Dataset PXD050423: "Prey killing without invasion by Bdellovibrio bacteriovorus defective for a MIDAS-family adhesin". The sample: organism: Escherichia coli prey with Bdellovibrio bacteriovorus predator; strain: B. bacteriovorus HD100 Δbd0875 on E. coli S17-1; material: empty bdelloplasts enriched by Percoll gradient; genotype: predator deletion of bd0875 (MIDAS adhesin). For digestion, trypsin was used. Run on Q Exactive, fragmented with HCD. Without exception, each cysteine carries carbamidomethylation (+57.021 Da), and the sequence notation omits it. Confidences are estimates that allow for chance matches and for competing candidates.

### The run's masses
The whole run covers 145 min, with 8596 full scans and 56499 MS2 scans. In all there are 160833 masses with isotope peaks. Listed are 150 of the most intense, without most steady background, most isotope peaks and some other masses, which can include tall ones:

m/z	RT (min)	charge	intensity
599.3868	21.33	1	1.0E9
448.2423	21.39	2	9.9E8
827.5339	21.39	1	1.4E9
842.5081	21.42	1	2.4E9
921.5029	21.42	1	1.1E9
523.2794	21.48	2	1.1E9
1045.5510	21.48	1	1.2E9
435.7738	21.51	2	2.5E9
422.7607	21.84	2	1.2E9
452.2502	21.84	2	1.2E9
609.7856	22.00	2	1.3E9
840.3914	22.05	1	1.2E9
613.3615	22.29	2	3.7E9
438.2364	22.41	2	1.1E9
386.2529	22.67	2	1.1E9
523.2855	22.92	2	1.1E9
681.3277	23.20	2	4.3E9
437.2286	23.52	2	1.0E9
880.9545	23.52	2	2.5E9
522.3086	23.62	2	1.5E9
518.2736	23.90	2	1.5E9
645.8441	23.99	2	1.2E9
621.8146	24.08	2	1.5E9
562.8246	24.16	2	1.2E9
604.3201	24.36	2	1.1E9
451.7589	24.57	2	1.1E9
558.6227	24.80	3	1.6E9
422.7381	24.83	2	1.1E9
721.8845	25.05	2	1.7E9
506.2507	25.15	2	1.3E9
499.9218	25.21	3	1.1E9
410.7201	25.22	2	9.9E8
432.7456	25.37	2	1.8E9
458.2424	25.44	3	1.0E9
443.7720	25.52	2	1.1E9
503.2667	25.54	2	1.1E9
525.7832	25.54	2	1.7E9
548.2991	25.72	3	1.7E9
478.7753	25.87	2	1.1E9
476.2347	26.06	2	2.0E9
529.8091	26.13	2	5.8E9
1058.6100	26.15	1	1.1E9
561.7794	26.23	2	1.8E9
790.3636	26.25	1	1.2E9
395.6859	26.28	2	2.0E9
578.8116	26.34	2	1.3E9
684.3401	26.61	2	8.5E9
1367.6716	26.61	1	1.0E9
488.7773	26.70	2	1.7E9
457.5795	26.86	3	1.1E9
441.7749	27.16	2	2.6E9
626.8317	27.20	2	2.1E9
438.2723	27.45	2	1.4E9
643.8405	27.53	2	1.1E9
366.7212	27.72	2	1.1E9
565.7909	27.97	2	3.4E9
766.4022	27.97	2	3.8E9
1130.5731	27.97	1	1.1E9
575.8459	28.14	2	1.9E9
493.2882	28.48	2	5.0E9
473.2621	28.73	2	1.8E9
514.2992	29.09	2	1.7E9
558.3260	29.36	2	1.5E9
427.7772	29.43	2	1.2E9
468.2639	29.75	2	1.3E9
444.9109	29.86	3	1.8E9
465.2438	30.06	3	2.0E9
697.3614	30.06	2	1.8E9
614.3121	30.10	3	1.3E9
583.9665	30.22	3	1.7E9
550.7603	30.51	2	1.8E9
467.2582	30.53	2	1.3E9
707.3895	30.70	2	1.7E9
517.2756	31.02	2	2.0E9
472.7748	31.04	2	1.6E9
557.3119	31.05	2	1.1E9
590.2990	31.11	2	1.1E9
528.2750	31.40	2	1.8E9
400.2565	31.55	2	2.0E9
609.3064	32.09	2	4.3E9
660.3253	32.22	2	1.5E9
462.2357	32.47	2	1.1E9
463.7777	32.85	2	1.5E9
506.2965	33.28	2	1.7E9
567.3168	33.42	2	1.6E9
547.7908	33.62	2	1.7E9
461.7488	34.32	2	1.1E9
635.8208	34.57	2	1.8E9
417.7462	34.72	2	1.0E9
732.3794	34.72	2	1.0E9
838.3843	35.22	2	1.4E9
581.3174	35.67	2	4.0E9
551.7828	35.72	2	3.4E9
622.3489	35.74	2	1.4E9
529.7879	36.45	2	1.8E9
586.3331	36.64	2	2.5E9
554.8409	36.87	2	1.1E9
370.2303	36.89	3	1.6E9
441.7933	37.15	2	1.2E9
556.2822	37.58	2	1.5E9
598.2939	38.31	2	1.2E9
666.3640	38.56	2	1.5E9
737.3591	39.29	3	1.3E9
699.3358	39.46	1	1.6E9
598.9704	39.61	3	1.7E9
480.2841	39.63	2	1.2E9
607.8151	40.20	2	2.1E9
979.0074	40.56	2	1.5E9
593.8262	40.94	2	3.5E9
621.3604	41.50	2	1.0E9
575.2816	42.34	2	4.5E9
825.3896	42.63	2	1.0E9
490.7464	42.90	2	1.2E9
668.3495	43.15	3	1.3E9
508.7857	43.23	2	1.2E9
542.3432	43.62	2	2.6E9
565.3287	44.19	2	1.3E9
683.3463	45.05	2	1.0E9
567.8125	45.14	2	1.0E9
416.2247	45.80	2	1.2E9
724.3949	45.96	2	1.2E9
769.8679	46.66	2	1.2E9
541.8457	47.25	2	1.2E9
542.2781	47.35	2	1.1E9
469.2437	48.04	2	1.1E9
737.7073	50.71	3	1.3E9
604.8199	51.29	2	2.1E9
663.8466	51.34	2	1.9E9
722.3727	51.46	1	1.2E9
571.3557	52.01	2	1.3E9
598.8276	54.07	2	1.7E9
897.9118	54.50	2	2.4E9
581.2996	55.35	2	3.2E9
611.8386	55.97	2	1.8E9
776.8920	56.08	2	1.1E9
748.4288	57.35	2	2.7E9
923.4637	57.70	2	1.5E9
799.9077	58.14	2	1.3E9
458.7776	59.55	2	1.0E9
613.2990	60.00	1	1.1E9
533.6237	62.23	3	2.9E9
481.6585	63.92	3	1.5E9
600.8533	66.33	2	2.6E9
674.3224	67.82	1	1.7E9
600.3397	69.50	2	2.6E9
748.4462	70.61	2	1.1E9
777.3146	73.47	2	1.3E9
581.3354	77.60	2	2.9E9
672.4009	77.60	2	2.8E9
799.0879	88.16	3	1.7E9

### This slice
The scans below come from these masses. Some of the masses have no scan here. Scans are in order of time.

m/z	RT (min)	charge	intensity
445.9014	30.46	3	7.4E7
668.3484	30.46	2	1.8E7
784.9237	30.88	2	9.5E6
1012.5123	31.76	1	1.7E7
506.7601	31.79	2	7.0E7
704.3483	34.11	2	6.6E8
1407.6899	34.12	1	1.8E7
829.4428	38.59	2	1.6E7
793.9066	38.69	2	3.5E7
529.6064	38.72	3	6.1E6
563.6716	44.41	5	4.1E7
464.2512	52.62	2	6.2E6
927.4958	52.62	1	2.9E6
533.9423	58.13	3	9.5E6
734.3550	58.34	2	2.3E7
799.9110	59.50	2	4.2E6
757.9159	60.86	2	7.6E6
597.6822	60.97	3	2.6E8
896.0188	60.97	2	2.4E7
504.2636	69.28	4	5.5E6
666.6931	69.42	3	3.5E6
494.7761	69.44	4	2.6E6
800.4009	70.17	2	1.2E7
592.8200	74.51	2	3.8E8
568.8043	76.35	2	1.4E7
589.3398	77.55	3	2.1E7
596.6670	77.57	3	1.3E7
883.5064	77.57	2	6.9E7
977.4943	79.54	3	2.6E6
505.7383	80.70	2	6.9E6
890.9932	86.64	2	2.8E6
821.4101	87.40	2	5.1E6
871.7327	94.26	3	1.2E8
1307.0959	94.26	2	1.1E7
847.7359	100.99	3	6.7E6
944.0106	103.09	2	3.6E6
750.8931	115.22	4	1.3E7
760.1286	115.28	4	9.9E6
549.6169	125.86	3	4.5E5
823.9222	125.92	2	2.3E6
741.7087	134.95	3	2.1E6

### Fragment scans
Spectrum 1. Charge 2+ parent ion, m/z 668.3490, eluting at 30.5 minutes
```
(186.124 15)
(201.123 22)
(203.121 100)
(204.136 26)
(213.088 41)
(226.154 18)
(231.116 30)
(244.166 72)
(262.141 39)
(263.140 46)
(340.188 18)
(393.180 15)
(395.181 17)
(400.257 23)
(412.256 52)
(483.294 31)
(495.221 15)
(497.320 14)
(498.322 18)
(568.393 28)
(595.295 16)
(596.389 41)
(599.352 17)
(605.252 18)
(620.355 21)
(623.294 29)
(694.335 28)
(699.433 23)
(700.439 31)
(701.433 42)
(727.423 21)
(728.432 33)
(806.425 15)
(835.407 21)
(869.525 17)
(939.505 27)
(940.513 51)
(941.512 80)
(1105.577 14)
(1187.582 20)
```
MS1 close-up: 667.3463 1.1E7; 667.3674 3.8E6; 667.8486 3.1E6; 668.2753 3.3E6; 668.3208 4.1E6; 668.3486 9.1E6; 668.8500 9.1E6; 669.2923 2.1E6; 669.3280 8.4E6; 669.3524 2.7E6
Top hit: MVADLWHAPAPK
Confidence in the match: 99%
Identified fragments: [(203.121, "a2+"), (244.166, "y2+"), (412.256, "y4+"), (483.294, "y5+"), (231.116, "b2+"), (620.355, "y6+"), (226.154, "y2-H2O+"), (395.181, "int. WHA"), (595.295, "b11++"), (806.425, "y7+"), (1105.577, "y10+")]

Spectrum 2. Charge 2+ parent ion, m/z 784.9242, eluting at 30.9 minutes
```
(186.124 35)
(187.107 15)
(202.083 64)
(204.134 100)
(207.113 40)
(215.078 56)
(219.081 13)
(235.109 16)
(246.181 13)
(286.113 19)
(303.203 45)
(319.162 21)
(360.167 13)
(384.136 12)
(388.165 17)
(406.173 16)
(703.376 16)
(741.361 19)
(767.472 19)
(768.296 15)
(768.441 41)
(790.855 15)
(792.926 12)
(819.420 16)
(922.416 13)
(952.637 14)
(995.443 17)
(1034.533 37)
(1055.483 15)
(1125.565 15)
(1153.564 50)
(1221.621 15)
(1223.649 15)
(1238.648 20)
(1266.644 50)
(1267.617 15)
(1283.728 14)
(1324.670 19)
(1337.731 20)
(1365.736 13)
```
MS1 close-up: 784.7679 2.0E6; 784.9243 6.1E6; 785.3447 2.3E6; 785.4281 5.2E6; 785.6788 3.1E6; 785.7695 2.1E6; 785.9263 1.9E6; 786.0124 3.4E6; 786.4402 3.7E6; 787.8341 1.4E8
Top hit: (carb)-GNASEDARPIVLVGK
Confidence in the match: 40%
Identified fragments: [(204.134, "y2+"), (215.078, "b2+"), (1153.564, "b11+"), (1266.644, "b12+"), (303.203, "y3+"), (186.124, "y2-H2O+"), (1337.731, "y13-NH3+"), (1238.648, "a12+"), (286.113, "b3+"), (1125.565, "a11+"), (187.107, "y2-NH3+"), (1283.728, "y12+"), (952.637, "y9+"), (1365.736, "b13+")]

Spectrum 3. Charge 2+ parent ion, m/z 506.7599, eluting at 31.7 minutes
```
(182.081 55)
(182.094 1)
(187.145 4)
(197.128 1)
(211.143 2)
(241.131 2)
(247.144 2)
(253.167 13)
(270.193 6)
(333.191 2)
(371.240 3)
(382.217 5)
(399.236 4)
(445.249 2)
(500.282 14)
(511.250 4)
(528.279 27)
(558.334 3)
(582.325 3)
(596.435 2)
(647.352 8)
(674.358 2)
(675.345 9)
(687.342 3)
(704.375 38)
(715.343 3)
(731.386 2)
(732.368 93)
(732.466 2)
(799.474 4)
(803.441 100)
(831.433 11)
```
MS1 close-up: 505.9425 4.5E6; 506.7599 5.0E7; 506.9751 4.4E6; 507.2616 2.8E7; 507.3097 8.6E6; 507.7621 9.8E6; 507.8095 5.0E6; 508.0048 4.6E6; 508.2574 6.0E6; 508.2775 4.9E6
Top hit: LREEFGVY
Confidence in the match: 99%
Identified fragments: [(803.441, "a7+"), (732.368, "b6+"), (182.081, "y1+"), (704.375, "a6+"), (528.279, "b4+"), (500.282, "a4+"), (253.167, "b2-NH3+"), (831.433, "b7+"), (675.345, "b5+"), (647.352, "a5+"), (270.193, "b2+"), (511.250, "b4-NH3+"), (399.236, "b3+"), (371.240, "a3+"), (715.343, "b6-NH3+")]

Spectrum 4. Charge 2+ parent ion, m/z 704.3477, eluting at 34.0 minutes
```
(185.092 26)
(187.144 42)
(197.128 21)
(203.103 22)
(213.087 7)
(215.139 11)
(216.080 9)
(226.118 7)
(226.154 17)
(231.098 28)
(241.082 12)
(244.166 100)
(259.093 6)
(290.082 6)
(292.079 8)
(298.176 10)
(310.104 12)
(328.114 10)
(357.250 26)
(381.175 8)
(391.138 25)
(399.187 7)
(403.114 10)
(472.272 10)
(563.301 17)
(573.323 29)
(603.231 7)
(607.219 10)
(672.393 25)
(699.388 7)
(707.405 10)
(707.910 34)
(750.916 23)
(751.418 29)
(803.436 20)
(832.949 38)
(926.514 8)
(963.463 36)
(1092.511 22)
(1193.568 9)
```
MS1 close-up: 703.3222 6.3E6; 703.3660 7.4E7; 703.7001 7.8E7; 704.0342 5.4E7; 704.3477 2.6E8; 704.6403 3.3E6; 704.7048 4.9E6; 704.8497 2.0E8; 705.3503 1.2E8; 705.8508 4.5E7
Top hit: ITTECMVTDLPK
Confidence in the match: 99%
Identified fragments: [(244.166, "y2+"), (187.144, "a2+"), (963.463, "y8+"), (573.323, "y5+"), (231.098, "int. TE"), (357.250, "y3+"), (185.092, "int. TT-H2O"), (672.393, "y6+"), (203.103, "int. TT"), (1092.511, "y9+"), (197.128, "b2-H2O+"), (803.436, "y7+"), (226.154, "y2-H2O+"), (215.139, "b2+"), (298.176, "b3-H2O+"), (472.272, "y4+"), (1193.568, "y10+"), (292.079, "int. CM"), (213.087, "int. TE-H2O"), (290.082, "int. EC")]

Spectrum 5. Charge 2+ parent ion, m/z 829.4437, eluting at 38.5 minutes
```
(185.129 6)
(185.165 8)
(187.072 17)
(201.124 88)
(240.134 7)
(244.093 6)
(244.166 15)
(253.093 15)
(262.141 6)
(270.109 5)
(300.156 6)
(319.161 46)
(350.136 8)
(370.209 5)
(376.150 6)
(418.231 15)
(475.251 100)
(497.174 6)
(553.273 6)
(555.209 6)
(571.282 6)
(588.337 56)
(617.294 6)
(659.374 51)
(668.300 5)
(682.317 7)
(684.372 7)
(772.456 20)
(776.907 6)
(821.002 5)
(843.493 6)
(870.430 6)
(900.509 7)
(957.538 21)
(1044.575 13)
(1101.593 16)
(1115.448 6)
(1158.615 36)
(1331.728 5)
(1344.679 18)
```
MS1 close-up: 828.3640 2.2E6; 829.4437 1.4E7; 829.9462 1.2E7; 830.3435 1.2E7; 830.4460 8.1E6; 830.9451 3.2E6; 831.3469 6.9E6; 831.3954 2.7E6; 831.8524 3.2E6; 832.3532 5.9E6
Top hit: TVIGEGGSGGALAIGVGDK
Confidence in the match: 99%
Identified fragments: [(475.251, "y5+"), (201.124, "b2+"), (588.337, "y6+"), (659.374, "y7+"), (319.161, "y3+"), (1158.615, "y14+"), (957.538, "y11+"), (772.456, "y8+"), (1344.679, "y16+"), (187.072, "int. GE"), (1101.593, "y13+"), (418.231, "y4+"), (1044.575, "y12+"), (900.509, "y10+"), (843.493, "y9+"), (262.141, "y2+"), (244.093, "int. GEG"), (300.156, "int. IGE"), (185.129, "int. AL")]

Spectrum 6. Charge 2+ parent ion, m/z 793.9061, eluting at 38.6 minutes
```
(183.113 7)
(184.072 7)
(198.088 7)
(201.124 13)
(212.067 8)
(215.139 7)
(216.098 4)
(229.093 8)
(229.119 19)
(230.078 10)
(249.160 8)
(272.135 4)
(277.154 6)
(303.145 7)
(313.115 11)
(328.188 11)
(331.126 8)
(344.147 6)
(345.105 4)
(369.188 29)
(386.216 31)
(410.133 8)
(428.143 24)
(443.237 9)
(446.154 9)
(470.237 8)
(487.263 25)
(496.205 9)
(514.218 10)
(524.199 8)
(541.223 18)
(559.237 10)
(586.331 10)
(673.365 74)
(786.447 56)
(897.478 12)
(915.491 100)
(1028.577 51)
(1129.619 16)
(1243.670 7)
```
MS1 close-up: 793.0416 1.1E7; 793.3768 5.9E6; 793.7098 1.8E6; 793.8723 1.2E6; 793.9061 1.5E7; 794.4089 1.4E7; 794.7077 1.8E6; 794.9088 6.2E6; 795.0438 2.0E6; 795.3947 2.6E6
Top hit: LDDNTIEISVTPNR
Confidence in the match: 99%
Identified fragments: [(915.491, "y8+"), (673.365, "y6+"), (786.447, "y7+"), (1028.577, "y9+"), (386.216, "y3+"), (369.188, "y3-NH3+"), (487.263, "y4+"), (229.119, "b2+"), (541.223, "b5-H2O+"), (1129.619, "y10+"), (201.124, "a2+"), (897.478, "y8-H2O+"), (313.115, "int. DNT-H2O"), (559.237, "b5+"), (586.331, "y5+"), (230.078, "int. DN"), (446.154, "int. DDNT"), (470.237, "y4-NH3+"), (331.126, "int. DNT"), (1243.670, "y11+"), (215.139, "int. TI"), (198.088, "int. NT-H2O"), (344.147, "b3+"), (216.098, "int. NT"), (345.105, "int. DDN"), (272.135, "y2-NH3+")]

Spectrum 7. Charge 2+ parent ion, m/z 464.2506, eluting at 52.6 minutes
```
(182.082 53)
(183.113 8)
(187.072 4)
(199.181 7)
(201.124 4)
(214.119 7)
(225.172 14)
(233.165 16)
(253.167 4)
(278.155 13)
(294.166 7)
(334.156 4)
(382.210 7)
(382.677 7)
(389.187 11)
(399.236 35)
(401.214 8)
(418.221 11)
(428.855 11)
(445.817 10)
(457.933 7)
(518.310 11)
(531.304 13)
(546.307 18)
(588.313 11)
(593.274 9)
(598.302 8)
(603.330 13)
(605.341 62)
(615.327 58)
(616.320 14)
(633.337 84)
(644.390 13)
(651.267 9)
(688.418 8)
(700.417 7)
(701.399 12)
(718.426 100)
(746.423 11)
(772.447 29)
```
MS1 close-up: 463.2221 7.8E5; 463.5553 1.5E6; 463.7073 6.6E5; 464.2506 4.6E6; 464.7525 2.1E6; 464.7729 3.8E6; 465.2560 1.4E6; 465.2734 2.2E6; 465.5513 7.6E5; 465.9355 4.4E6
Top hit: RLEFSIY
Confidence in the match: 95%
Identified fragments: [(718.426, "a6+"), (633.337, "b5+"), (605.341, "a5+"), (615.327, "b5-H2O+"), (182.082, "y1+"), (399.236, "b3+"), (546.307, "b4+"), (518.310, "a4+"), (746.423, "b6+"), (382.210, "b3-NH3+"), (253.167, "b2-NH3+")]

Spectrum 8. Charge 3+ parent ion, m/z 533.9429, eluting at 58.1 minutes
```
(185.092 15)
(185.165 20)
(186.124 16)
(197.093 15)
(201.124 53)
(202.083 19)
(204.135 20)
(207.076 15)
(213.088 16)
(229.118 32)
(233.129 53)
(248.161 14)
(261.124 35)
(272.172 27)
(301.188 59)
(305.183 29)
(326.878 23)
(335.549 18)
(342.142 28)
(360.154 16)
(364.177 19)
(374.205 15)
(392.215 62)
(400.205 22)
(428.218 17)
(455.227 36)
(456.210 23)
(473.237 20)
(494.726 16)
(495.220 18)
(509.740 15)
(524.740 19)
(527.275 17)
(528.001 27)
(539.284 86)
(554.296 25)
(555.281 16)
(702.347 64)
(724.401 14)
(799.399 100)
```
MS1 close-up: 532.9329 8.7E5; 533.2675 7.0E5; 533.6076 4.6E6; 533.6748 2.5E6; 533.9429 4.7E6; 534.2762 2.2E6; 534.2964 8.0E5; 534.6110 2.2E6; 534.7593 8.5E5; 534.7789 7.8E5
Top hit: SNTGLVLDPYFSGTK via the M+1 peak
Confidence in the match: 50%
Competing matches: SNTGLVIDPYFSGTK via the M+1 peak (50%)
Leucine and isoleucine cannot be told apart here.
Identified fragments under the best match: [(799.399, "y7+"), (539.284, "y5+"), (702.347, "y6+"), (392.215, "y4+"), (233.129, "int. PY-CO"), (201.124, "int. LD-CO"), (455.227, "b5-H2O+"), (261.124, "int. PY"), (229.118, "int. LD"), (305.183, "y3+"), (342.142, "b4-H2O+"), (554.296, "b6-H2O+"), (456.210, "b5-NH3+"), (400.205, "y7++"), (473.237, "b5+"), (202.083, "b2+"), (213.088, "int. DP"), (555.281, "b6-NH3+"), (360.154, "b4+"), (185.092, "int. DP-CO"), (374.205, "y4-H2O+"), (248.161, "y2+")]

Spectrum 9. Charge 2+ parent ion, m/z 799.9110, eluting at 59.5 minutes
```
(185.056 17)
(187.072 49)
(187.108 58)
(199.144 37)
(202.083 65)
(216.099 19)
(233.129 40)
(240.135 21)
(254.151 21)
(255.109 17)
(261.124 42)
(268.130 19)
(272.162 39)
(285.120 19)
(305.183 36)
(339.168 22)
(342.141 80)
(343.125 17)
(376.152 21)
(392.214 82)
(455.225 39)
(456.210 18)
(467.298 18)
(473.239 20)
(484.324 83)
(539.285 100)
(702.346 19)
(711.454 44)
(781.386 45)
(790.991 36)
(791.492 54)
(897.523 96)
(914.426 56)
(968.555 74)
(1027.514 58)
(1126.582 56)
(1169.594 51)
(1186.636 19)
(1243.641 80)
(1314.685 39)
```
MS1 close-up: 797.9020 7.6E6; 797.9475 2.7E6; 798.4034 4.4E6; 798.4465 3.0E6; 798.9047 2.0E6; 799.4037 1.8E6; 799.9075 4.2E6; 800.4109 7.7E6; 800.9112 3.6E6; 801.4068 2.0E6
Top hit: SNTGLVLDPYFSGTK
Confidence in the match: 50%
Competing matches: SNTGLVIDPYFSGTK (50%)
Leucine and isoleucine cannot be told apart here.
Identified fragments under the best match: [(539.285, "y5+"), (392.214, "y4+"), (342.141, "b4-H2O+"), (202.083, "b2+"), (1027.514, "y9+"), (914.426, "y8+"), (1126.582, "y10+"), (781.386, "y7-H2O+"), (261.124, "int. PY"), (233.129, "int. PY-CO"), (272.162, "int. TGL"), (455.225, "b5-H2O+"), (305.183, "y3+"), (254.151, "int. TGL-H2O"), (376.152, "int. DPY"), (473.239, "b5+"), (285.120, "b3-H2O+"), (702.346, "y6+"), (216.099, "int. NT"), (456.210, "b5-NH3+"), (343.125, "b4-NH3+"), (185.056, "b2-NH3+")]

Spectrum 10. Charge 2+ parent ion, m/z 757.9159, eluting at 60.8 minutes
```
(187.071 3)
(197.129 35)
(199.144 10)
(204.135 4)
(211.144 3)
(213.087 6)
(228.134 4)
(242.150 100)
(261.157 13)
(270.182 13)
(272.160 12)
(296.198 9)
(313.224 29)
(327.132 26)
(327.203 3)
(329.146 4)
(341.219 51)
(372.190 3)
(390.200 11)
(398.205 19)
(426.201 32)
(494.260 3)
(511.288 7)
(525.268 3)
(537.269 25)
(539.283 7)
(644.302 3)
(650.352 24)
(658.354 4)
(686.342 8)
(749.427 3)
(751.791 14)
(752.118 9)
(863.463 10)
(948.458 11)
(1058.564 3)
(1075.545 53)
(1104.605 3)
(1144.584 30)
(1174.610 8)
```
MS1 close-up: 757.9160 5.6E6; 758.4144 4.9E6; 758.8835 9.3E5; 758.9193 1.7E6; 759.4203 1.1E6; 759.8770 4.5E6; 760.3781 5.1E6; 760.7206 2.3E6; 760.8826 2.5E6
Top hit: AAVVVPDNVLFEGGK
Confidence in the match: 99%
Identified fragments: [(242.150, "b3+"), (1075.545, "y10+"), (341.219, "b4+"), (197.129, "int. VP"), (426.201, "int. VPDN"), (313.224, "a4+"), (327.132, "int. PDN"), (537.269, "y5+"), (650.352, "y6+"), (261.157, "y3+"), (270.182, "int. AVV"), (390.200, "y4+"), (199.144, "int. VV"), (863.463, "y8+"), (296.198, "int. VVP"), (1174.610, "y11+"), (539.283, "int. PDNVL"), (213.087, "int. PD"), (204.135, "y2+"), (329.146, "int. DNV"), (372.190, "y4-H2O+"), (749.427, "y7+"), (187.071, "int. EG"), (327.203, "int. NVL")]

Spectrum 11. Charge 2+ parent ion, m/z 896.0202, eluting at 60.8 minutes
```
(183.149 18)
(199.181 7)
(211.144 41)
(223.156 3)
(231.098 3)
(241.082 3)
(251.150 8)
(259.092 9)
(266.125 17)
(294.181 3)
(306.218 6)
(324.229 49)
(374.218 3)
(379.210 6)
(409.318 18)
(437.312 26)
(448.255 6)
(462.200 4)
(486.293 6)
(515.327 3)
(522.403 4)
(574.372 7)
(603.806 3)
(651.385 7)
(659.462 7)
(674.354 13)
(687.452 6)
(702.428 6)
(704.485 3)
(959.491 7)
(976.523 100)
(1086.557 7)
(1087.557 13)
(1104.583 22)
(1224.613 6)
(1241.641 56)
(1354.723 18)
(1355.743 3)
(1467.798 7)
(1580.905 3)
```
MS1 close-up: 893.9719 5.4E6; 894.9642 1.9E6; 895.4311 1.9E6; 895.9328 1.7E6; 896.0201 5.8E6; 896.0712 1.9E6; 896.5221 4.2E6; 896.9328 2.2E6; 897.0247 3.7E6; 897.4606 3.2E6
Top hit: IPLLIHQPSYNLLNR
Confidence in the match: 99%
Identified fragments: [(976.523, "y8+"), (1241.641, "y10+"), (324.229, "b3+"), (211.144, "b2+"), (437.312, "b4+"), (1104.583, "y9+"), (1354.723, "y11+"), (409.318, "a4+"), (183.149, "a2+"), (266.125, "int. HQ"), (1087.557, "y9-NH3+"), (251.150, "int. IH"), (959.491, "y8-NH3+"), (574.372, "int. PLLIH"), (659.462, "a6+"), (1467.798, "y12+"), (702.428, "int. PLLIHQ"), (306.218, "b3-H2O+"), (379.210, "int. IHQ"), (1224.613, "y10-NH3+"), (687.452, "b6+"), (462.200, "int. PSYN"), (1580.905, "y13+"), (223.156, "int. IH-CO"), (515.327, "y4+")]

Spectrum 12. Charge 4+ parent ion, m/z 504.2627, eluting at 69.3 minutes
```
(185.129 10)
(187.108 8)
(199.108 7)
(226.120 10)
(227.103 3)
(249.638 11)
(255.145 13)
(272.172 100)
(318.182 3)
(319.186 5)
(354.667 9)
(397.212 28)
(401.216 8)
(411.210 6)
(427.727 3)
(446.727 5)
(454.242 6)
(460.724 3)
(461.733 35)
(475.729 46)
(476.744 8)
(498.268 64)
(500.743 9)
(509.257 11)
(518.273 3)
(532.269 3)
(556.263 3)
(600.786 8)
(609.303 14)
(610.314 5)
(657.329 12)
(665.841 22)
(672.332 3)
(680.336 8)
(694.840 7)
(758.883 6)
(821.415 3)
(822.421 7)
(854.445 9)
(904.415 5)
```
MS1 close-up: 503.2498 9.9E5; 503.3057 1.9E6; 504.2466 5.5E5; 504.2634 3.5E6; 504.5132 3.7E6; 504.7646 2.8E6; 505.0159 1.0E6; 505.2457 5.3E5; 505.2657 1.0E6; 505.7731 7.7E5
Top hit: SVLAELGLELPGGNKPEPR, carrying a calcium ion in place of two protons (+37.947 Da) at an undetermined site
Confidence in the match: 40%
Identified fragments: [(272.172, "y2+"), (498.268, "y4+"), (397.212, "int. ELPG"), (255.145, "y2-NH3+"), (249.638, "y4++"), (185.129, "int. LA"), (854.445, "y8+"), (187.108, "b2+"), (401.216, "y3+"), (199.108, "int. PE-CO"), (758.883, "b15++"), (454.242, "int. PGGNK"), (821.415, "b8+"), (227.103, "int. PE"), (427.727, "y8++")]

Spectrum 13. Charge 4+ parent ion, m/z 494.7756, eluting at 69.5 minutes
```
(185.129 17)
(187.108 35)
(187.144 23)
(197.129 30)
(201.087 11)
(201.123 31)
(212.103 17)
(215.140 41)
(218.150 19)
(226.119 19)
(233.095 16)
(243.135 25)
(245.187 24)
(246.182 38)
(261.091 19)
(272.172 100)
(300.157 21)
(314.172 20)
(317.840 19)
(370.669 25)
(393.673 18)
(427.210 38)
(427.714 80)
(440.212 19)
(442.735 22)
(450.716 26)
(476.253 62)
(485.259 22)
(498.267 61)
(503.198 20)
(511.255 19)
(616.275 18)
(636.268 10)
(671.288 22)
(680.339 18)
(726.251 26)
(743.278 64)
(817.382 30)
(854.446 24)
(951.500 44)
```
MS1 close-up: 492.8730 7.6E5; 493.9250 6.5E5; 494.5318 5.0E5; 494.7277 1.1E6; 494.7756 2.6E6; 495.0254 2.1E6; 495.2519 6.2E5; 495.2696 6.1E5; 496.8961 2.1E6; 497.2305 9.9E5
Top hit: SVLAELGLELPGGNKPEPR
Confidence in the match: 90%
Identified fragments: [(272.172, "y2+"), (476.253, "y9++"), (498.267, "y4+"), (951.500, "y9+"), (187.108, "b2+"), (854.446, "y8+"), (300.157, "int. ELG"), (314.172, "int. LAE"), (317.840, "y9+++"), (212.103, "int. PGG")]

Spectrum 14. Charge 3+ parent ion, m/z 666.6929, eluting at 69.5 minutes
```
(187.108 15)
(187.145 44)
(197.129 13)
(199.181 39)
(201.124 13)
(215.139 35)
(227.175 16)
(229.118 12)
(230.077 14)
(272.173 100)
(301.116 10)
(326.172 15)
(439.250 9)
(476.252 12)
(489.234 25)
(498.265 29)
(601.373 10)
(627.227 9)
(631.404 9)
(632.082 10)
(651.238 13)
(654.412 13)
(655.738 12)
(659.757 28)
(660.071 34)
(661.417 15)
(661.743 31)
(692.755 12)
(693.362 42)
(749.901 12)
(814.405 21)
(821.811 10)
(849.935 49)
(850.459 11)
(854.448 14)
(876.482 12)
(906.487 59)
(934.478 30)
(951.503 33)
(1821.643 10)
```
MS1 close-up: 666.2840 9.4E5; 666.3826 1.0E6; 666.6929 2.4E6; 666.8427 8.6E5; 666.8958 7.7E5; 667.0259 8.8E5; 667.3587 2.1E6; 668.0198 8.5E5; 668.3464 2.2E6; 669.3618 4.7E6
Against scan 13, this peptide measures about 21.98 Da heavier. Shared peaks include that scan's b2+, y2+, y4+, y8+, y9+ and y9++.
Top hit: SVLAELGLELPGGNKPEPR plus a sodium ion in place of a proton (+21.982 Da), site not determined
Confidence in the match: 90%
Identified fragments: [(272.173, "y2+"), (906.487, "y17++"), (849.935, "y16++"), (693.362, "y13++"), (951.503, "y9+"), (934.478, "b9+"), (498.265, "y4+"), (187.108, "b2+"), (854.448, "y8+"), (749.901, "y14++"), (476.252, "y9++")]

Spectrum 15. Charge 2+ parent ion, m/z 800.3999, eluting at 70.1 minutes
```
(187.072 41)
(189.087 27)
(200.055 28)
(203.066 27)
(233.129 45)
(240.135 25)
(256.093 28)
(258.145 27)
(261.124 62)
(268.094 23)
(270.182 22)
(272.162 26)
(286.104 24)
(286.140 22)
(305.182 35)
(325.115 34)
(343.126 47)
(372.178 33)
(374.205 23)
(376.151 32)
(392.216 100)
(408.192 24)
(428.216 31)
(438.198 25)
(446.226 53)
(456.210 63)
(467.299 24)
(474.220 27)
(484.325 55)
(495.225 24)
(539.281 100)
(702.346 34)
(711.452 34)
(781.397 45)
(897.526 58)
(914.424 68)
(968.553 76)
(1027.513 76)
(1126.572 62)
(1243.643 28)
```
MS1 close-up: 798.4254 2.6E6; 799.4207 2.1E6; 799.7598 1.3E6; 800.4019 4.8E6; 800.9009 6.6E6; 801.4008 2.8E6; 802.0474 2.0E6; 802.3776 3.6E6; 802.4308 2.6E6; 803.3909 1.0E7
Top hit: SN(deam)TGLVLDPYFSGTK
Confidence in the match: 50%
Competing matches: SN(deam)TGLVIDPYFSGTK (50%)
Leucine and isoleucine cannot be told apart here.
Identified fragments under the best match: [(539.281, "y5+"), (392.216, "y4+"), (1027.513, "y9+"), (914.424, "y8+"), (456.210, "b5-H2O+"), (1126.572, "y10+"), (261.124, "int. PY"), (446.226, "a5+"), (343.126, "b4-H2O+"), (233.129, "int. PY-CO"), (781.397, "y7-H2O+"), (305.182, "y3+"), (702.346, "y6+"), (376.151, "int. DPY"), (203.066, "b2+"), (474.220, "b5+"), (272.162, "int. TGL"), (286.104, "b3-H2O+"), (408.192, "int. PYF"), (495.225, "int. PYFS"), (374.205, "y4-H2O+"), (270.182, "int. GLV")]

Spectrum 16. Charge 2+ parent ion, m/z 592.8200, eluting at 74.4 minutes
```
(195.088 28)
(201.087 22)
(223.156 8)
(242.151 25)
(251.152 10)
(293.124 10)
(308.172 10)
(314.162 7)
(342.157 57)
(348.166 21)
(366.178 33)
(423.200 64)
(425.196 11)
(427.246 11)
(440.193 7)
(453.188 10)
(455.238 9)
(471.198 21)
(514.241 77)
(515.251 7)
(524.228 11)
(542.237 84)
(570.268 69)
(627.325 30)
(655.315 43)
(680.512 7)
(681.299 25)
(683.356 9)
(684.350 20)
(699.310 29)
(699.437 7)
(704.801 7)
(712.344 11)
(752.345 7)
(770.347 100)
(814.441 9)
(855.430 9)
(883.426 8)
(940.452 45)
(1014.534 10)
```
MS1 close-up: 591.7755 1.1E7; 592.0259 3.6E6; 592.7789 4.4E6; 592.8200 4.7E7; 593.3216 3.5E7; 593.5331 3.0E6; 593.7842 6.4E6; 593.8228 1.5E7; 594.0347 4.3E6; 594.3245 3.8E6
Top hit: no confident match

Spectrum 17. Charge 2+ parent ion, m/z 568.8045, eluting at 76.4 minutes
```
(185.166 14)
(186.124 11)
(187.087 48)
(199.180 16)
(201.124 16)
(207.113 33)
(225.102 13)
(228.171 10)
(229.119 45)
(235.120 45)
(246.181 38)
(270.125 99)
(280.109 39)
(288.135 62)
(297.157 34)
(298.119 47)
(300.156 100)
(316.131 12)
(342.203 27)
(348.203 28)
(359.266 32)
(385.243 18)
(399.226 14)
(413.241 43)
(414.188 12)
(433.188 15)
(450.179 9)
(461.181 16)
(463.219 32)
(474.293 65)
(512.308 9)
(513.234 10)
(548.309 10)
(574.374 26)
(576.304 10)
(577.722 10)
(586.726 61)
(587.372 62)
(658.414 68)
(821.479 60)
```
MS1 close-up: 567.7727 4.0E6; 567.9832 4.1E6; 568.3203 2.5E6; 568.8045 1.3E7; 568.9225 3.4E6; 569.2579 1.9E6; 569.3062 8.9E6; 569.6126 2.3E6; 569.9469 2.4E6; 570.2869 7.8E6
Top hit: EWYALDLVK
Confidence in the match: 99%
Identified fragments: [(300.156, "int. ALD"), (658.414, "y6+"), (474.293, "y4+"), (587.372, "y5+"), (288.135, "a2+"), (821.479, "y7+"), (298.119, "b2-H2O+"), (413.241, "int. ALDL"), (246.181, "y2+"), (359.266, "y3+"), (463.219, "int. YALD"), (342.203, "int. LDL"), (461.181, "b3-H2O+"), (316.131, "b2+"), (228.171, "y2-H2O+")]

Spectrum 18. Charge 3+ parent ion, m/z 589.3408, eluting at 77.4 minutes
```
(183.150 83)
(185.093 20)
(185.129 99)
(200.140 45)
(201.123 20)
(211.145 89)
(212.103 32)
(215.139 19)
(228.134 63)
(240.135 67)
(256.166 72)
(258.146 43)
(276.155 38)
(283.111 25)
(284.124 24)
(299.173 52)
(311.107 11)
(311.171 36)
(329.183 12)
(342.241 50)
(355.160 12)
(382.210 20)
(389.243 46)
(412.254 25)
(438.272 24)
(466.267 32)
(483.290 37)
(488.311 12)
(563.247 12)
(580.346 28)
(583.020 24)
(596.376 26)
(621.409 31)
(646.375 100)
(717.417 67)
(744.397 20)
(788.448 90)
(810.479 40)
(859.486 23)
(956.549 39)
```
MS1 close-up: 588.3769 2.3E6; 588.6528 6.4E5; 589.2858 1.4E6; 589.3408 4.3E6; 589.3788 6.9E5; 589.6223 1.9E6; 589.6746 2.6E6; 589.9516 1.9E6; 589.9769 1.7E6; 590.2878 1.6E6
Top hit: ALAINLVDPAAAGTVIEK
Confidence in the match: 99%
Identified fragments: [(646.375, "y6+"), (185.129, "b2+"), (788.448, "y8+"), (256.166, "b3+"), (240.135, "int. PAA"), (717.417, "y7+"), (228.134, "int. IN"), (299.173, "int. AIN"), (389.243, "y3+"), (200.140, "int. IN-CO"), (258.146, "y2-H2O+"), (810.479, "b8+"), (956.549, "y10+"), (276.155, "y2+"), (483.290, "b5+"), (311.171, "int. PAAA"), (466.267, "b5-NH3+"), (596.376, "b6+"), (412.254, "int. LAIN"), (284.124, "int. DPA"), (859.486, "y9+"), (201.123, "int. TV"), (329.183, "int. AGTV"), (488.311, "y4+"), (355.160, "int. DPAA")]

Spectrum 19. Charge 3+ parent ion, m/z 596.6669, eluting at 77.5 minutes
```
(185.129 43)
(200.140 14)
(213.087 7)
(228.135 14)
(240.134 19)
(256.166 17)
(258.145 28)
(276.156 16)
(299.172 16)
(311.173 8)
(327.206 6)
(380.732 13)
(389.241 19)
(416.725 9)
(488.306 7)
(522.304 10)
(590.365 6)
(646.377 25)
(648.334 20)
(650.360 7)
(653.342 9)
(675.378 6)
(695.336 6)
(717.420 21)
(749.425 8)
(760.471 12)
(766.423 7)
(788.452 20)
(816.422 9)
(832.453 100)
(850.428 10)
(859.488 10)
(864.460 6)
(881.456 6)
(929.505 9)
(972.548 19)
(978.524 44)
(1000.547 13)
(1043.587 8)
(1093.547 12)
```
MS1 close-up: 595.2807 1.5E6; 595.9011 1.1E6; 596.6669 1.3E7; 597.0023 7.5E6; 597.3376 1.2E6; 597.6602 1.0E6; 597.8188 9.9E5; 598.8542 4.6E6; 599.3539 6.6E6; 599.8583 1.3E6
Against scan 18, the neutral mass is about 21.98 Da heavier. Recurring here: scan 18's b3+, y2+, y3+, y4+, y6+, y7+, y8+ and y9+. Shifted by that mass: scan 18's b8+ to 832.453.
Top hit: ALAINLVDPAAAGTVIEK + a sodium ion in place of a proton (+21.982 Da) (site open)
Confidence in the match: 90%
Identified fragments: [(832.453, "b8+"), (185.129, "b2+"), (258.145, "y2-H2O+"), (646.377, "y6+"), (717.420, "y7+"), (788.452, "y8+"), (389.241, "y3+"), (972.548, "a10+"), (240.134, "int. PAA"), (256.166, "b3+"), (276.156, "y2+"), (299.172, "int. AIN"), (228.135, "int. IN"), (200.140, "int. IN-CO"), (1000.547, "b10+"), (1093.547, "y11+"), (859.488, "y9+"), (929.505, "b9+"), (311.173, "int. PAAA"), (488.306, "y4+")]

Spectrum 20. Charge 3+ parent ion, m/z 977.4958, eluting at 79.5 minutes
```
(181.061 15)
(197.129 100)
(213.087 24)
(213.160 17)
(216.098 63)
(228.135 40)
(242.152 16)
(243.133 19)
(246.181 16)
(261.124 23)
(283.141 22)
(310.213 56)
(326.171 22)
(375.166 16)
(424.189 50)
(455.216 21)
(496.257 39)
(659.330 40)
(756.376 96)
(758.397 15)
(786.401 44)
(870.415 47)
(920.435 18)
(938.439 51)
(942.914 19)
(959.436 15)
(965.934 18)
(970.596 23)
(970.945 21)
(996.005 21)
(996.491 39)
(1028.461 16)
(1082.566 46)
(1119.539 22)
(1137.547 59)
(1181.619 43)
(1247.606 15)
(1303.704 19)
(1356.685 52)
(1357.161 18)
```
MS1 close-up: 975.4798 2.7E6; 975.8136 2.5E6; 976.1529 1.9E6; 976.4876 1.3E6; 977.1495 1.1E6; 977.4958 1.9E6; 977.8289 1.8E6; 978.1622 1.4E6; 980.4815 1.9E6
Top hit: ETIELSQHAQQAGADGIVVINPYYWK
Confidence in the match: 90%
Identified fragments: [(756.376, "y5+"), (216.098, "int. SQ"), (1137.547, "b10+"), (938.439, "b8+"), (424.189, "int. PYY"), (870.415, "y6+"), (1082.566, "y8+"), (1181.619, "y9+"), (228.135, "int. IN"), (659.330, "y4+"), (496.257, "y3+"), (213.087, "b2-H2O+"), (261.124, "int. PY"), (1119.539, "b10-H2O+"), (326.171, "b3-H2O+"), (455.216, "b4-H2O+"), (243.133, "int. IE"), (920.435, "b8-H2O+"), (213.160, "int. IV"), (375.166, "int. NPY"), (1247.606, "b11-H2O+")]

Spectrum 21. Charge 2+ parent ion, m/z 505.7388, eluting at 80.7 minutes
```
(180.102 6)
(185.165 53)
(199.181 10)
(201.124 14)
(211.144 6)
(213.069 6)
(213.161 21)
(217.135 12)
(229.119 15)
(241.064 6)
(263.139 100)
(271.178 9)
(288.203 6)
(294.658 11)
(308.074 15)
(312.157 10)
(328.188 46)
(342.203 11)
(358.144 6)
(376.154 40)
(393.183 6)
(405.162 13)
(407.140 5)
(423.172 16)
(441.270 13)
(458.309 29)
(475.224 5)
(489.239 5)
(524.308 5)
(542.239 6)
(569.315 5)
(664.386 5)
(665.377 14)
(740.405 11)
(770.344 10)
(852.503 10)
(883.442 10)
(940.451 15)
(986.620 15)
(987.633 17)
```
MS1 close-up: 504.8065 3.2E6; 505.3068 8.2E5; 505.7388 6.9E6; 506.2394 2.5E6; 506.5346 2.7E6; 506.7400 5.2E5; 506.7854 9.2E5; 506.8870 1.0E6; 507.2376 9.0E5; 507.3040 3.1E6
Top hit: VIDLM(ox)CPF
Confidence in the match: 99%
Identified fragments: [(263.139, "y2+"), (185.165, "a2+"), (328.188, "b3+"), (376.154, "int. DLM(ox)"), (213.161, "b2+"), (423.172, "y3+"), (229.119, "int. ID"), (308.074, "int. M(ox)C"), (201.124, "int. ID-CO"), (441.270, "b4+"), (405.162, "y3-H2O+"), (342.203, "int. IDL"), (524.308, "b5-CH4SO+"), (489.239, "int. IDLM(ox)")]

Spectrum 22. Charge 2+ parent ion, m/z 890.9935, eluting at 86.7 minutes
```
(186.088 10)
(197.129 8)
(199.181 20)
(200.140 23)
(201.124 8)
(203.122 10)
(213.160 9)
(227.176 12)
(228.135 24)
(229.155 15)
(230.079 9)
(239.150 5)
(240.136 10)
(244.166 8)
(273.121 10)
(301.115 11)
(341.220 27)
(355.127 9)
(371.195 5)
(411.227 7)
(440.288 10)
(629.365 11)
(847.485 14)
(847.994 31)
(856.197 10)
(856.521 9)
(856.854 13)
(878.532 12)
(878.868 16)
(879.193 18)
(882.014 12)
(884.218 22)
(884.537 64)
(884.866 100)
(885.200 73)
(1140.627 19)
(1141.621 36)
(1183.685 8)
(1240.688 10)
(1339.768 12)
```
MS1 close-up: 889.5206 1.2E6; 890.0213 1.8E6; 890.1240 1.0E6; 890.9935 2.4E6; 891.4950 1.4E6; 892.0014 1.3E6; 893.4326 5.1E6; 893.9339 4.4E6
Top hit: LLDNAAADLAAISGQKPL
Confidence in the match: 65%
Identified fragments: [(884.537, "y9+"), (199.181, "a2+"), (229.155, "y2+"), (227.176, "b2+"), (629.365, "y6+"), (1183.685, "y12+")]

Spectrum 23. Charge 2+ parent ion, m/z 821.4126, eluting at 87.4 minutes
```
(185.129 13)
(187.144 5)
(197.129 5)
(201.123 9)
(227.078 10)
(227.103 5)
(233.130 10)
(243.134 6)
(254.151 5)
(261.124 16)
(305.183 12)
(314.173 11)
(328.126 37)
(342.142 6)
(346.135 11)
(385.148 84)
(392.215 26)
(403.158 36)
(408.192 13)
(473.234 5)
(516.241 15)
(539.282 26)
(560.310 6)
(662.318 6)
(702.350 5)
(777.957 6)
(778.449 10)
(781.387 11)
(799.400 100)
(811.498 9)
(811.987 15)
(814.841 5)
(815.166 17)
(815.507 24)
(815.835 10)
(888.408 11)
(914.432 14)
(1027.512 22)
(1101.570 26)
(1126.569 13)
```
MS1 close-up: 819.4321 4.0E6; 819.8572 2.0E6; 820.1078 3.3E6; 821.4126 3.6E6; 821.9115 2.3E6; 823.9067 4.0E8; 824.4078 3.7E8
Top hit: (carb)-SNTGLVLDPYFSGTK
Confidence in the match: 45%
Competing matches: (carb)-SNTGLVIDPYFSGTK (45%)
Leucine and isoleucine cannot be told apart here.
Identified fragments under the best match: [(799.400, "y7+"), (385.148, "b4-H2O+"), (328.126, "b3-H2O+"), (403.158, "b4+"), (392.215, "y4+"), (539.282, "y5+"), (1027.512, "y9+"), (261.124, "int. PY"), (516.241, "b5+"), (914.432, "y8+"), (1126.569, "y10+"), (408.192, "int. PYF"), (305.183, "y3+"), (781.387, "y7-H2O+"), (346.135, "b3+"), (227.078, "b2-H2O+"), (233.130, "int. PY-CO"), (702.350, "y6+")]

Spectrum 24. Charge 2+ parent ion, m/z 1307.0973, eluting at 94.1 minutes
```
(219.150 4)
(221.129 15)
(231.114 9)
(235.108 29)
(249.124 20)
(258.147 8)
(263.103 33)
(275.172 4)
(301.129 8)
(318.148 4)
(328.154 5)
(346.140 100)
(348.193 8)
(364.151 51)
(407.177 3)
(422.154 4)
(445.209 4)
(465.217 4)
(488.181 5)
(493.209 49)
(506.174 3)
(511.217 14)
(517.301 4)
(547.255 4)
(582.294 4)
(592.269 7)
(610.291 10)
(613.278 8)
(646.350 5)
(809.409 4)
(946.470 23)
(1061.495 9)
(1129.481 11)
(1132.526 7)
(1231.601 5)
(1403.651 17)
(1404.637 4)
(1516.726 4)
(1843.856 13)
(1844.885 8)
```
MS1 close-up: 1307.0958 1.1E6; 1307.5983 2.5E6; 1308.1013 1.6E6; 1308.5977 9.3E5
Top hit: DFTFVCPTELGDVADHYEELQK
Confidence in the match: 99%
Identified fragments: [(346.140, "b3-H2O+"), (364.151, "b3+"), (493.209, "b4-H2O+"), (263.103, "b2+"), (235.108, "a2+"), (946.470, "y7+"), (249.124, "int. FT"), (1403.651, "y12+"), (221.129, "int. FT-CO"), (511.217, "b4+"), (1843.856, "y16+"), (610.291, "b5+"), (231.114, "int. FT-H2O"), (1061.495, "y8+"), (348.193, "int. TFV"), (258.147, "y2-NH3+"), (301.129, "int. HY"), (1132.526, "y9+"), (488.181, "int. CPTE"), (1231.601, "y10+"), (328.154, "int. PTE"), (646.350, "y5+"), (809.409, "y6+"), (517.301, "y4+"), (275.172, "y2+"), (1516.726, "y13+"), (582.294, "a5+"), (407.177, "int. FVC")]

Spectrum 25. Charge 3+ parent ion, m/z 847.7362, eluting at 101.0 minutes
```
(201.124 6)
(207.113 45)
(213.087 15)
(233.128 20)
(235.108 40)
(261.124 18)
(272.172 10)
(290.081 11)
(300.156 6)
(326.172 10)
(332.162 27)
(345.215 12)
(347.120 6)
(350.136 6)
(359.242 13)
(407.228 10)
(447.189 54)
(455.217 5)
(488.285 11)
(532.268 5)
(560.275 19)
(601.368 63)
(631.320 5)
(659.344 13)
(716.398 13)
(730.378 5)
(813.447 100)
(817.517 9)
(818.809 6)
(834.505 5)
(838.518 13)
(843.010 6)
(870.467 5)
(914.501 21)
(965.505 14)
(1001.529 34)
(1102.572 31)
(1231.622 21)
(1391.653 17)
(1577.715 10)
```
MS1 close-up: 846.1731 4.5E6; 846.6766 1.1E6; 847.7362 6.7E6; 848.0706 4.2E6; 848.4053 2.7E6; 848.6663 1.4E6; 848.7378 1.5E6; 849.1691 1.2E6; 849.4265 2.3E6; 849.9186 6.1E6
Top hit: AYAPYADLVWCETSTPDLELAR
Confidence in the match: 99%
Identified fragments: [(813.447, "y7+"), (601.368, "y5+"), (447.189, "int. PYAD"), (207.113, "a2+"), (235.108, "b2+"), (1001.529, "y9+"), (1102.572, "y10+"), (332.162, "int. YAP"), (1231.622, "y11+"), (914.501, "y8+"), (233.128, "int. PY-CO"), (560.275, "int. PYADL"), (261.124, "int. PY"), (1391.653, "y12+"), (213.087, "int. PD"), (359.242, "y3+"), (659.344, "int. PYADLV"), (716.398, "y6+"), (290.081, "int. CE"), (488.285, "y4+"), (407.228, "y7++"), (1577.715, "y13+"), (326.172, "int. PDL"), (350.136, "int. YAD"), (347.120, "int. WC"), (300.156, "int. ADL"), (455.217, "int. PDLE")]

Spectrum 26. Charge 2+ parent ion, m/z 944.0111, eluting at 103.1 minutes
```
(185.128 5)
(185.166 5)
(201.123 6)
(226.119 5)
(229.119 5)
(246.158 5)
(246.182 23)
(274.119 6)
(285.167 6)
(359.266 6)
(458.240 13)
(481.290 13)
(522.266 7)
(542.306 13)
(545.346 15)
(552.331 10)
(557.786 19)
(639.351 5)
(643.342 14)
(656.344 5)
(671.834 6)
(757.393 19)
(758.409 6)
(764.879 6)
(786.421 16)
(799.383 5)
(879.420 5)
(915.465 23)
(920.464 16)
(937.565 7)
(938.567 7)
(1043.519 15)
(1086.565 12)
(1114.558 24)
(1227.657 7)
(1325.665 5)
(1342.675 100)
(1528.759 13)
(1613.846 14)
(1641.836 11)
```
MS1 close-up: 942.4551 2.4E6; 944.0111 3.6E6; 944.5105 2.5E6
Top hit: RQPVASFEQALDWLVK
Confidence in the match: 99%
Identified fragments: [(1342.675, "b12+"), (1114.558, "b10+"), (246.182, "y2+"), (915.465, "b8+"), (557.786, "b10++"), (786.421, "b7+"), (1043.519, "b9+"), (545.346, "y4+"), (1613.846, "a14+"), (643.342, "y5-NH3+"), (458.240, "b8++"), (1528.759, "b13+"), (481.290, "b4+"), (1086.565, "a10+"), (1641.836, "b14+"), (552.331, "b5+"), (522.266, "b9++"), (1227.657, "b11+"), (285.167, "b2+"), (764.879, "b13++"), (359.266, "y3+"), (671.834, "b12++"), (201.123, "int. LD-CO"), (185.128, "int. AL"), (639.351, "b6+"), (226.119, "int. QP"), (1325.665, "b12-NH3+"), (229.119, "int. LD")]

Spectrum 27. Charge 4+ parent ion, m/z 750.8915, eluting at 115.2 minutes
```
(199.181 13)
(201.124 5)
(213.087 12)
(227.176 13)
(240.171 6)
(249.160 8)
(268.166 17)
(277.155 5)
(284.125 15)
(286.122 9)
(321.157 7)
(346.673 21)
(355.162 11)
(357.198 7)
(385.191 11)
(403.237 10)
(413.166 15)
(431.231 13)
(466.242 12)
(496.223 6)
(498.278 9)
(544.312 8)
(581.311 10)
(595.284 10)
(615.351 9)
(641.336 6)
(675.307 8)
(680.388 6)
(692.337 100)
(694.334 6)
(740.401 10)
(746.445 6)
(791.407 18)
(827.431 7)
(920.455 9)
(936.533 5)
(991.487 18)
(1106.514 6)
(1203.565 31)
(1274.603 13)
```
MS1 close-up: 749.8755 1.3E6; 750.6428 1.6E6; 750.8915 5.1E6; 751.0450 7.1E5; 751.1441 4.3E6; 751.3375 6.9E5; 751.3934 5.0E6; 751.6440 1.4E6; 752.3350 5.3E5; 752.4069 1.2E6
Top hit: ILEPGMVLTVEPGLYIAPDAEVPEQYR via the M+1 peak
Confidence in the match: 99%
Identified fragments: [(692.337, "y5+"), (1203.565, "y10+"), (346.673, "y5++"), (991.487, "y8+"), (791.407, "y6+"), (268.166, "int. PGL"), (284.125, "int. EPG"), (413.166, "int. PDAE"), (227.176, "b2+"), (1274.603, "y11+"), (199.181, "a2+"), (431.231, "int. PGLY"), (466.242, "y3+"), (213.087, "int. PD"), (355.162, "int. PEQ"), (385.191, "int. PGMV"), (740.401, "b7+"), (595.284, "y4+"), (498.278, "int. PGMVL"), (920.455, "y7+"), (615.351, "int. PGLYIA"), (286.122, "int. PGM"), (675.307, "y5-NH3+"), (544.312, "int. PGLYI"), (249.160, "int. LY-CO"), (321.157, "y2-NH3+"), (1106.514, "y9+"), (641.336, "b6+"), (201.124, "int. TV"), (936.533, "b9-H2O+"), (277.155, "int. LY")]

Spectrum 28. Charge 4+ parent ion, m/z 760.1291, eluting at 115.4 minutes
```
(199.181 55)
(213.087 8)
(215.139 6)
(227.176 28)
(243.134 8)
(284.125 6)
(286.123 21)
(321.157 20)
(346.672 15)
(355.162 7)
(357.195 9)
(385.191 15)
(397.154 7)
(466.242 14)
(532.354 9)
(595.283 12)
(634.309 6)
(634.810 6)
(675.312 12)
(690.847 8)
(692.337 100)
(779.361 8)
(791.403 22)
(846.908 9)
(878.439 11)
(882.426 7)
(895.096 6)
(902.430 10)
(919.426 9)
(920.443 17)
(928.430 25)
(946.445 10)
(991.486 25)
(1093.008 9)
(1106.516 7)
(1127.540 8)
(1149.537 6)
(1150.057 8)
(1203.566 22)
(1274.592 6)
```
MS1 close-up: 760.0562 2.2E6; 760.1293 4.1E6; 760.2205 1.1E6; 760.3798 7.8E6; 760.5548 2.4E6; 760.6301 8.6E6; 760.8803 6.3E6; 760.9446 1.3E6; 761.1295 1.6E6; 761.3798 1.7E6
Top hit: ILEPGMVLTVEPGLYIAPDAEVPEQYR with a calcium ion in place of two protons (+37.947 Da) (unlocalised)
Confidence in the match: 40%
Identified fragments: [(692.337, "y5+"), (199.181, "a2+"), (227.176, "b2+"), (991.486, "y8+"), (1203.566, "y10+"), (791.403, "y6+"), (286.123, "int. PGM"), (321.157, "y2-NH3+"), (920.443, "y7+"), (346.672, "y5++"), (385.191, "int. PGMV"), (466.242, "y3+"), (595.283, "y4+"), (675.312, "y5-NH3+"), (902.430, "y7-H2O+"), (1093.008, "y19++"), (213.087, "int. PD"), (243.134, "int. LE"), (355.162, "int. PEQ"), (1106.516, "y9+"), (215.139, "int. LT"), (284.125, "int. EPG"), (1274.592, "y11+")]

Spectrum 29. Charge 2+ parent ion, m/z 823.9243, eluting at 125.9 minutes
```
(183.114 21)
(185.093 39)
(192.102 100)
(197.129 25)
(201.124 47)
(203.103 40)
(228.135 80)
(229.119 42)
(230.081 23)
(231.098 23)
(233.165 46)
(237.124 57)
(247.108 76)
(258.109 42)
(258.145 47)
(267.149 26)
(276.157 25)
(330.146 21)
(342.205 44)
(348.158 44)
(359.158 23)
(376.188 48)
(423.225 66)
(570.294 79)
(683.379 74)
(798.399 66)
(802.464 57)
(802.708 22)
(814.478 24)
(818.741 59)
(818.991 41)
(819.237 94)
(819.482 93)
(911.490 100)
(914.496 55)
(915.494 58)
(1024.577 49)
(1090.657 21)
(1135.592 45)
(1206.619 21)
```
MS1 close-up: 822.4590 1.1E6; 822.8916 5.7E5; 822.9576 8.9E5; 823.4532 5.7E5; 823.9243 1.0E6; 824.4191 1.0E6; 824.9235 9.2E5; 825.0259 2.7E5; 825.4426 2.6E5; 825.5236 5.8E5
Top hit: YTTEQILDLFFEK
Confidence in the match: 99%
Identified fragments: [(911.490, "y7+"), (570.294, "y4+"), (247.108, "b2-H2O+"), (683.379, "y5+"), (423.225, "y3+"), (798.399, "y6+"), (237.124, "a2+"), (1024.577, "y8+"), (376.188, "int. DLF"), (258.145, "y2-H2O+"), (348.158, "b3-H2O+"), (342.205, "int. ILD"), (276.157, "y2+"), (359.158, "int. TEQ"), (1206.619, "b10-H2O+")]

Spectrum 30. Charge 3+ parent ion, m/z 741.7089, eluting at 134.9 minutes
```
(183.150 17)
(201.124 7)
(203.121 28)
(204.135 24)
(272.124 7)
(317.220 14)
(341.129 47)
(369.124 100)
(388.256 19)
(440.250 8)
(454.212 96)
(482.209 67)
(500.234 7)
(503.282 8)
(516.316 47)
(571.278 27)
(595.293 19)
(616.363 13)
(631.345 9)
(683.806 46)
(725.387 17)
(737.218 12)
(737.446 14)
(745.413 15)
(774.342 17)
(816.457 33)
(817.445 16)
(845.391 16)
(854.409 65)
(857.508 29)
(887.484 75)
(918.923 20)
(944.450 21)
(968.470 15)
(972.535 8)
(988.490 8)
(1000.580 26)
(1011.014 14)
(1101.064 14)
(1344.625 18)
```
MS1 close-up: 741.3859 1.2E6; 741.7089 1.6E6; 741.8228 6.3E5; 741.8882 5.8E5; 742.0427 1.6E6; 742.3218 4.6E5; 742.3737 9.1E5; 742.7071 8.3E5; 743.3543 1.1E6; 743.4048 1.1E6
Top hit: MVEREEAVVWDILDEVIR + a sodium ion in place of a proton (+21.982 Da) (site open)
Confidence in the match: 40%
Identified fragments: [(854.409, "b14++"), (516.316, "y4+"), (683.806, "b11++"), (857.508, "y7+"), (203.121, "a2+"), (944.450, "b8+"), (918.923, "b15++"), (774.342, "b6+"), (725.387, "y12++"), (845.391, "b7+"), (968.470, "b16++"), (631.345, "y5+"), (988.490, "y16-NH3++")]

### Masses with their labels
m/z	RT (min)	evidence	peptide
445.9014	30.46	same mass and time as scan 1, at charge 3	MVADLWHAPAPK
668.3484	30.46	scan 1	MVADLWHAPAPK
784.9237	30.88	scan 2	(carb)-GNASEDARPIVLVGK (only a guess)
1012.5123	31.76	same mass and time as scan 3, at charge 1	LREEFGVY
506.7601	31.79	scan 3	LREEFGVY
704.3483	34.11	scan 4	ITTECMVTDLPK
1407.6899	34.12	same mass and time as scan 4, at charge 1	ITTECMVTDLPK
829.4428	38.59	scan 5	TVIGEGGSGGALAIGVGDK
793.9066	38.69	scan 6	LDDNTIEISVTPNR
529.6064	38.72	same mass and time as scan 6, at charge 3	LDDNTIEISVTPNR
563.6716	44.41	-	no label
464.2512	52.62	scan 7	RLEFSIY
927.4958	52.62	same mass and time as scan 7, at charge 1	RLEFSIY
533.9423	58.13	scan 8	SNTGLVLDPYFSGTK via the M+1 peak (I or L uncertain)
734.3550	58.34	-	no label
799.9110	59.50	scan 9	SNTGLVLDPYFSGTK (I or L uncertain)
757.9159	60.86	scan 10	AAVVVPDNVLFEGGK
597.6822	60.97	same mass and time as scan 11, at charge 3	IPLLIHQPSYNLLNR
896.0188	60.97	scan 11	IPLLIHQPSYNLLNR
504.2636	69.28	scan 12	SVLAELGLELPGGNKPEPR and a calcium ion in place of two protons (+37.947 Da), position not fixed by the fragments (only a guess)
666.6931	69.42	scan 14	SVLAELGLELPGGNKPEPR with a sodium ion in place of a proton (+21.982 Da) (unlocalised)
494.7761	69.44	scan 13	SVLAELGLELPGGNKPEPR
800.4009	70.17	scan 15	SN(deam)TGLVLDPYFSGTK (I or L uncertain)
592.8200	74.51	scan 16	no label
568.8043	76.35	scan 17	EWYALDLVK
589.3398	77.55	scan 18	ALAINLVDPAAAGTVIEK
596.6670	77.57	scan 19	ALAINLVDPAAAGTVIEK, carrying a sodium ion in place of a proton (+21.982 Da) at an undetermined site
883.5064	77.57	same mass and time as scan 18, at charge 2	ALAINLVDPAAAGTVIEK
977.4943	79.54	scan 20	ETIELSQHAQQAGADGIVVINPYYWK
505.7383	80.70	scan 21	VIDLM(ox)CPF
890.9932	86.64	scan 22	LLDNAAADLAAISGQKPL (uncertain)
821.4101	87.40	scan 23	(carb)-SNTGLVLDPYFSGTK (I or L uncertain)
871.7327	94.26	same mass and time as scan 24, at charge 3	DFTFVCPTELGDVADHYEELQK
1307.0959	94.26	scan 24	DFTFVCPTELGDVADHYEELQK
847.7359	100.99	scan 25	AYAPYADLVWCETSTPDLELAR
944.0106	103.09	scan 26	RQPVASFEQALDWLVK
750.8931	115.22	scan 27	ILEPGMVLTVEPGLYIAPDAEVPEQYR via the M+1 peak
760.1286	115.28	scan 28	ILEPGMVLTVEPGLYIAPDAEVPEQYR + a calcium ion in place of two protons (+37.947 Da) (site open) (only a guess)
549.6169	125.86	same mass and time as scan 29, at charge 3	YTTEQILDLFFEK
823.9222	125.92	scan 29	YTTEQILDLFFEK
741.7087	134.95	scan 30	MVEREEAVVWDILDEVIR and a sodium ion in place of a proton (+21.982 Da), position not fixed by the fragments (only a guess)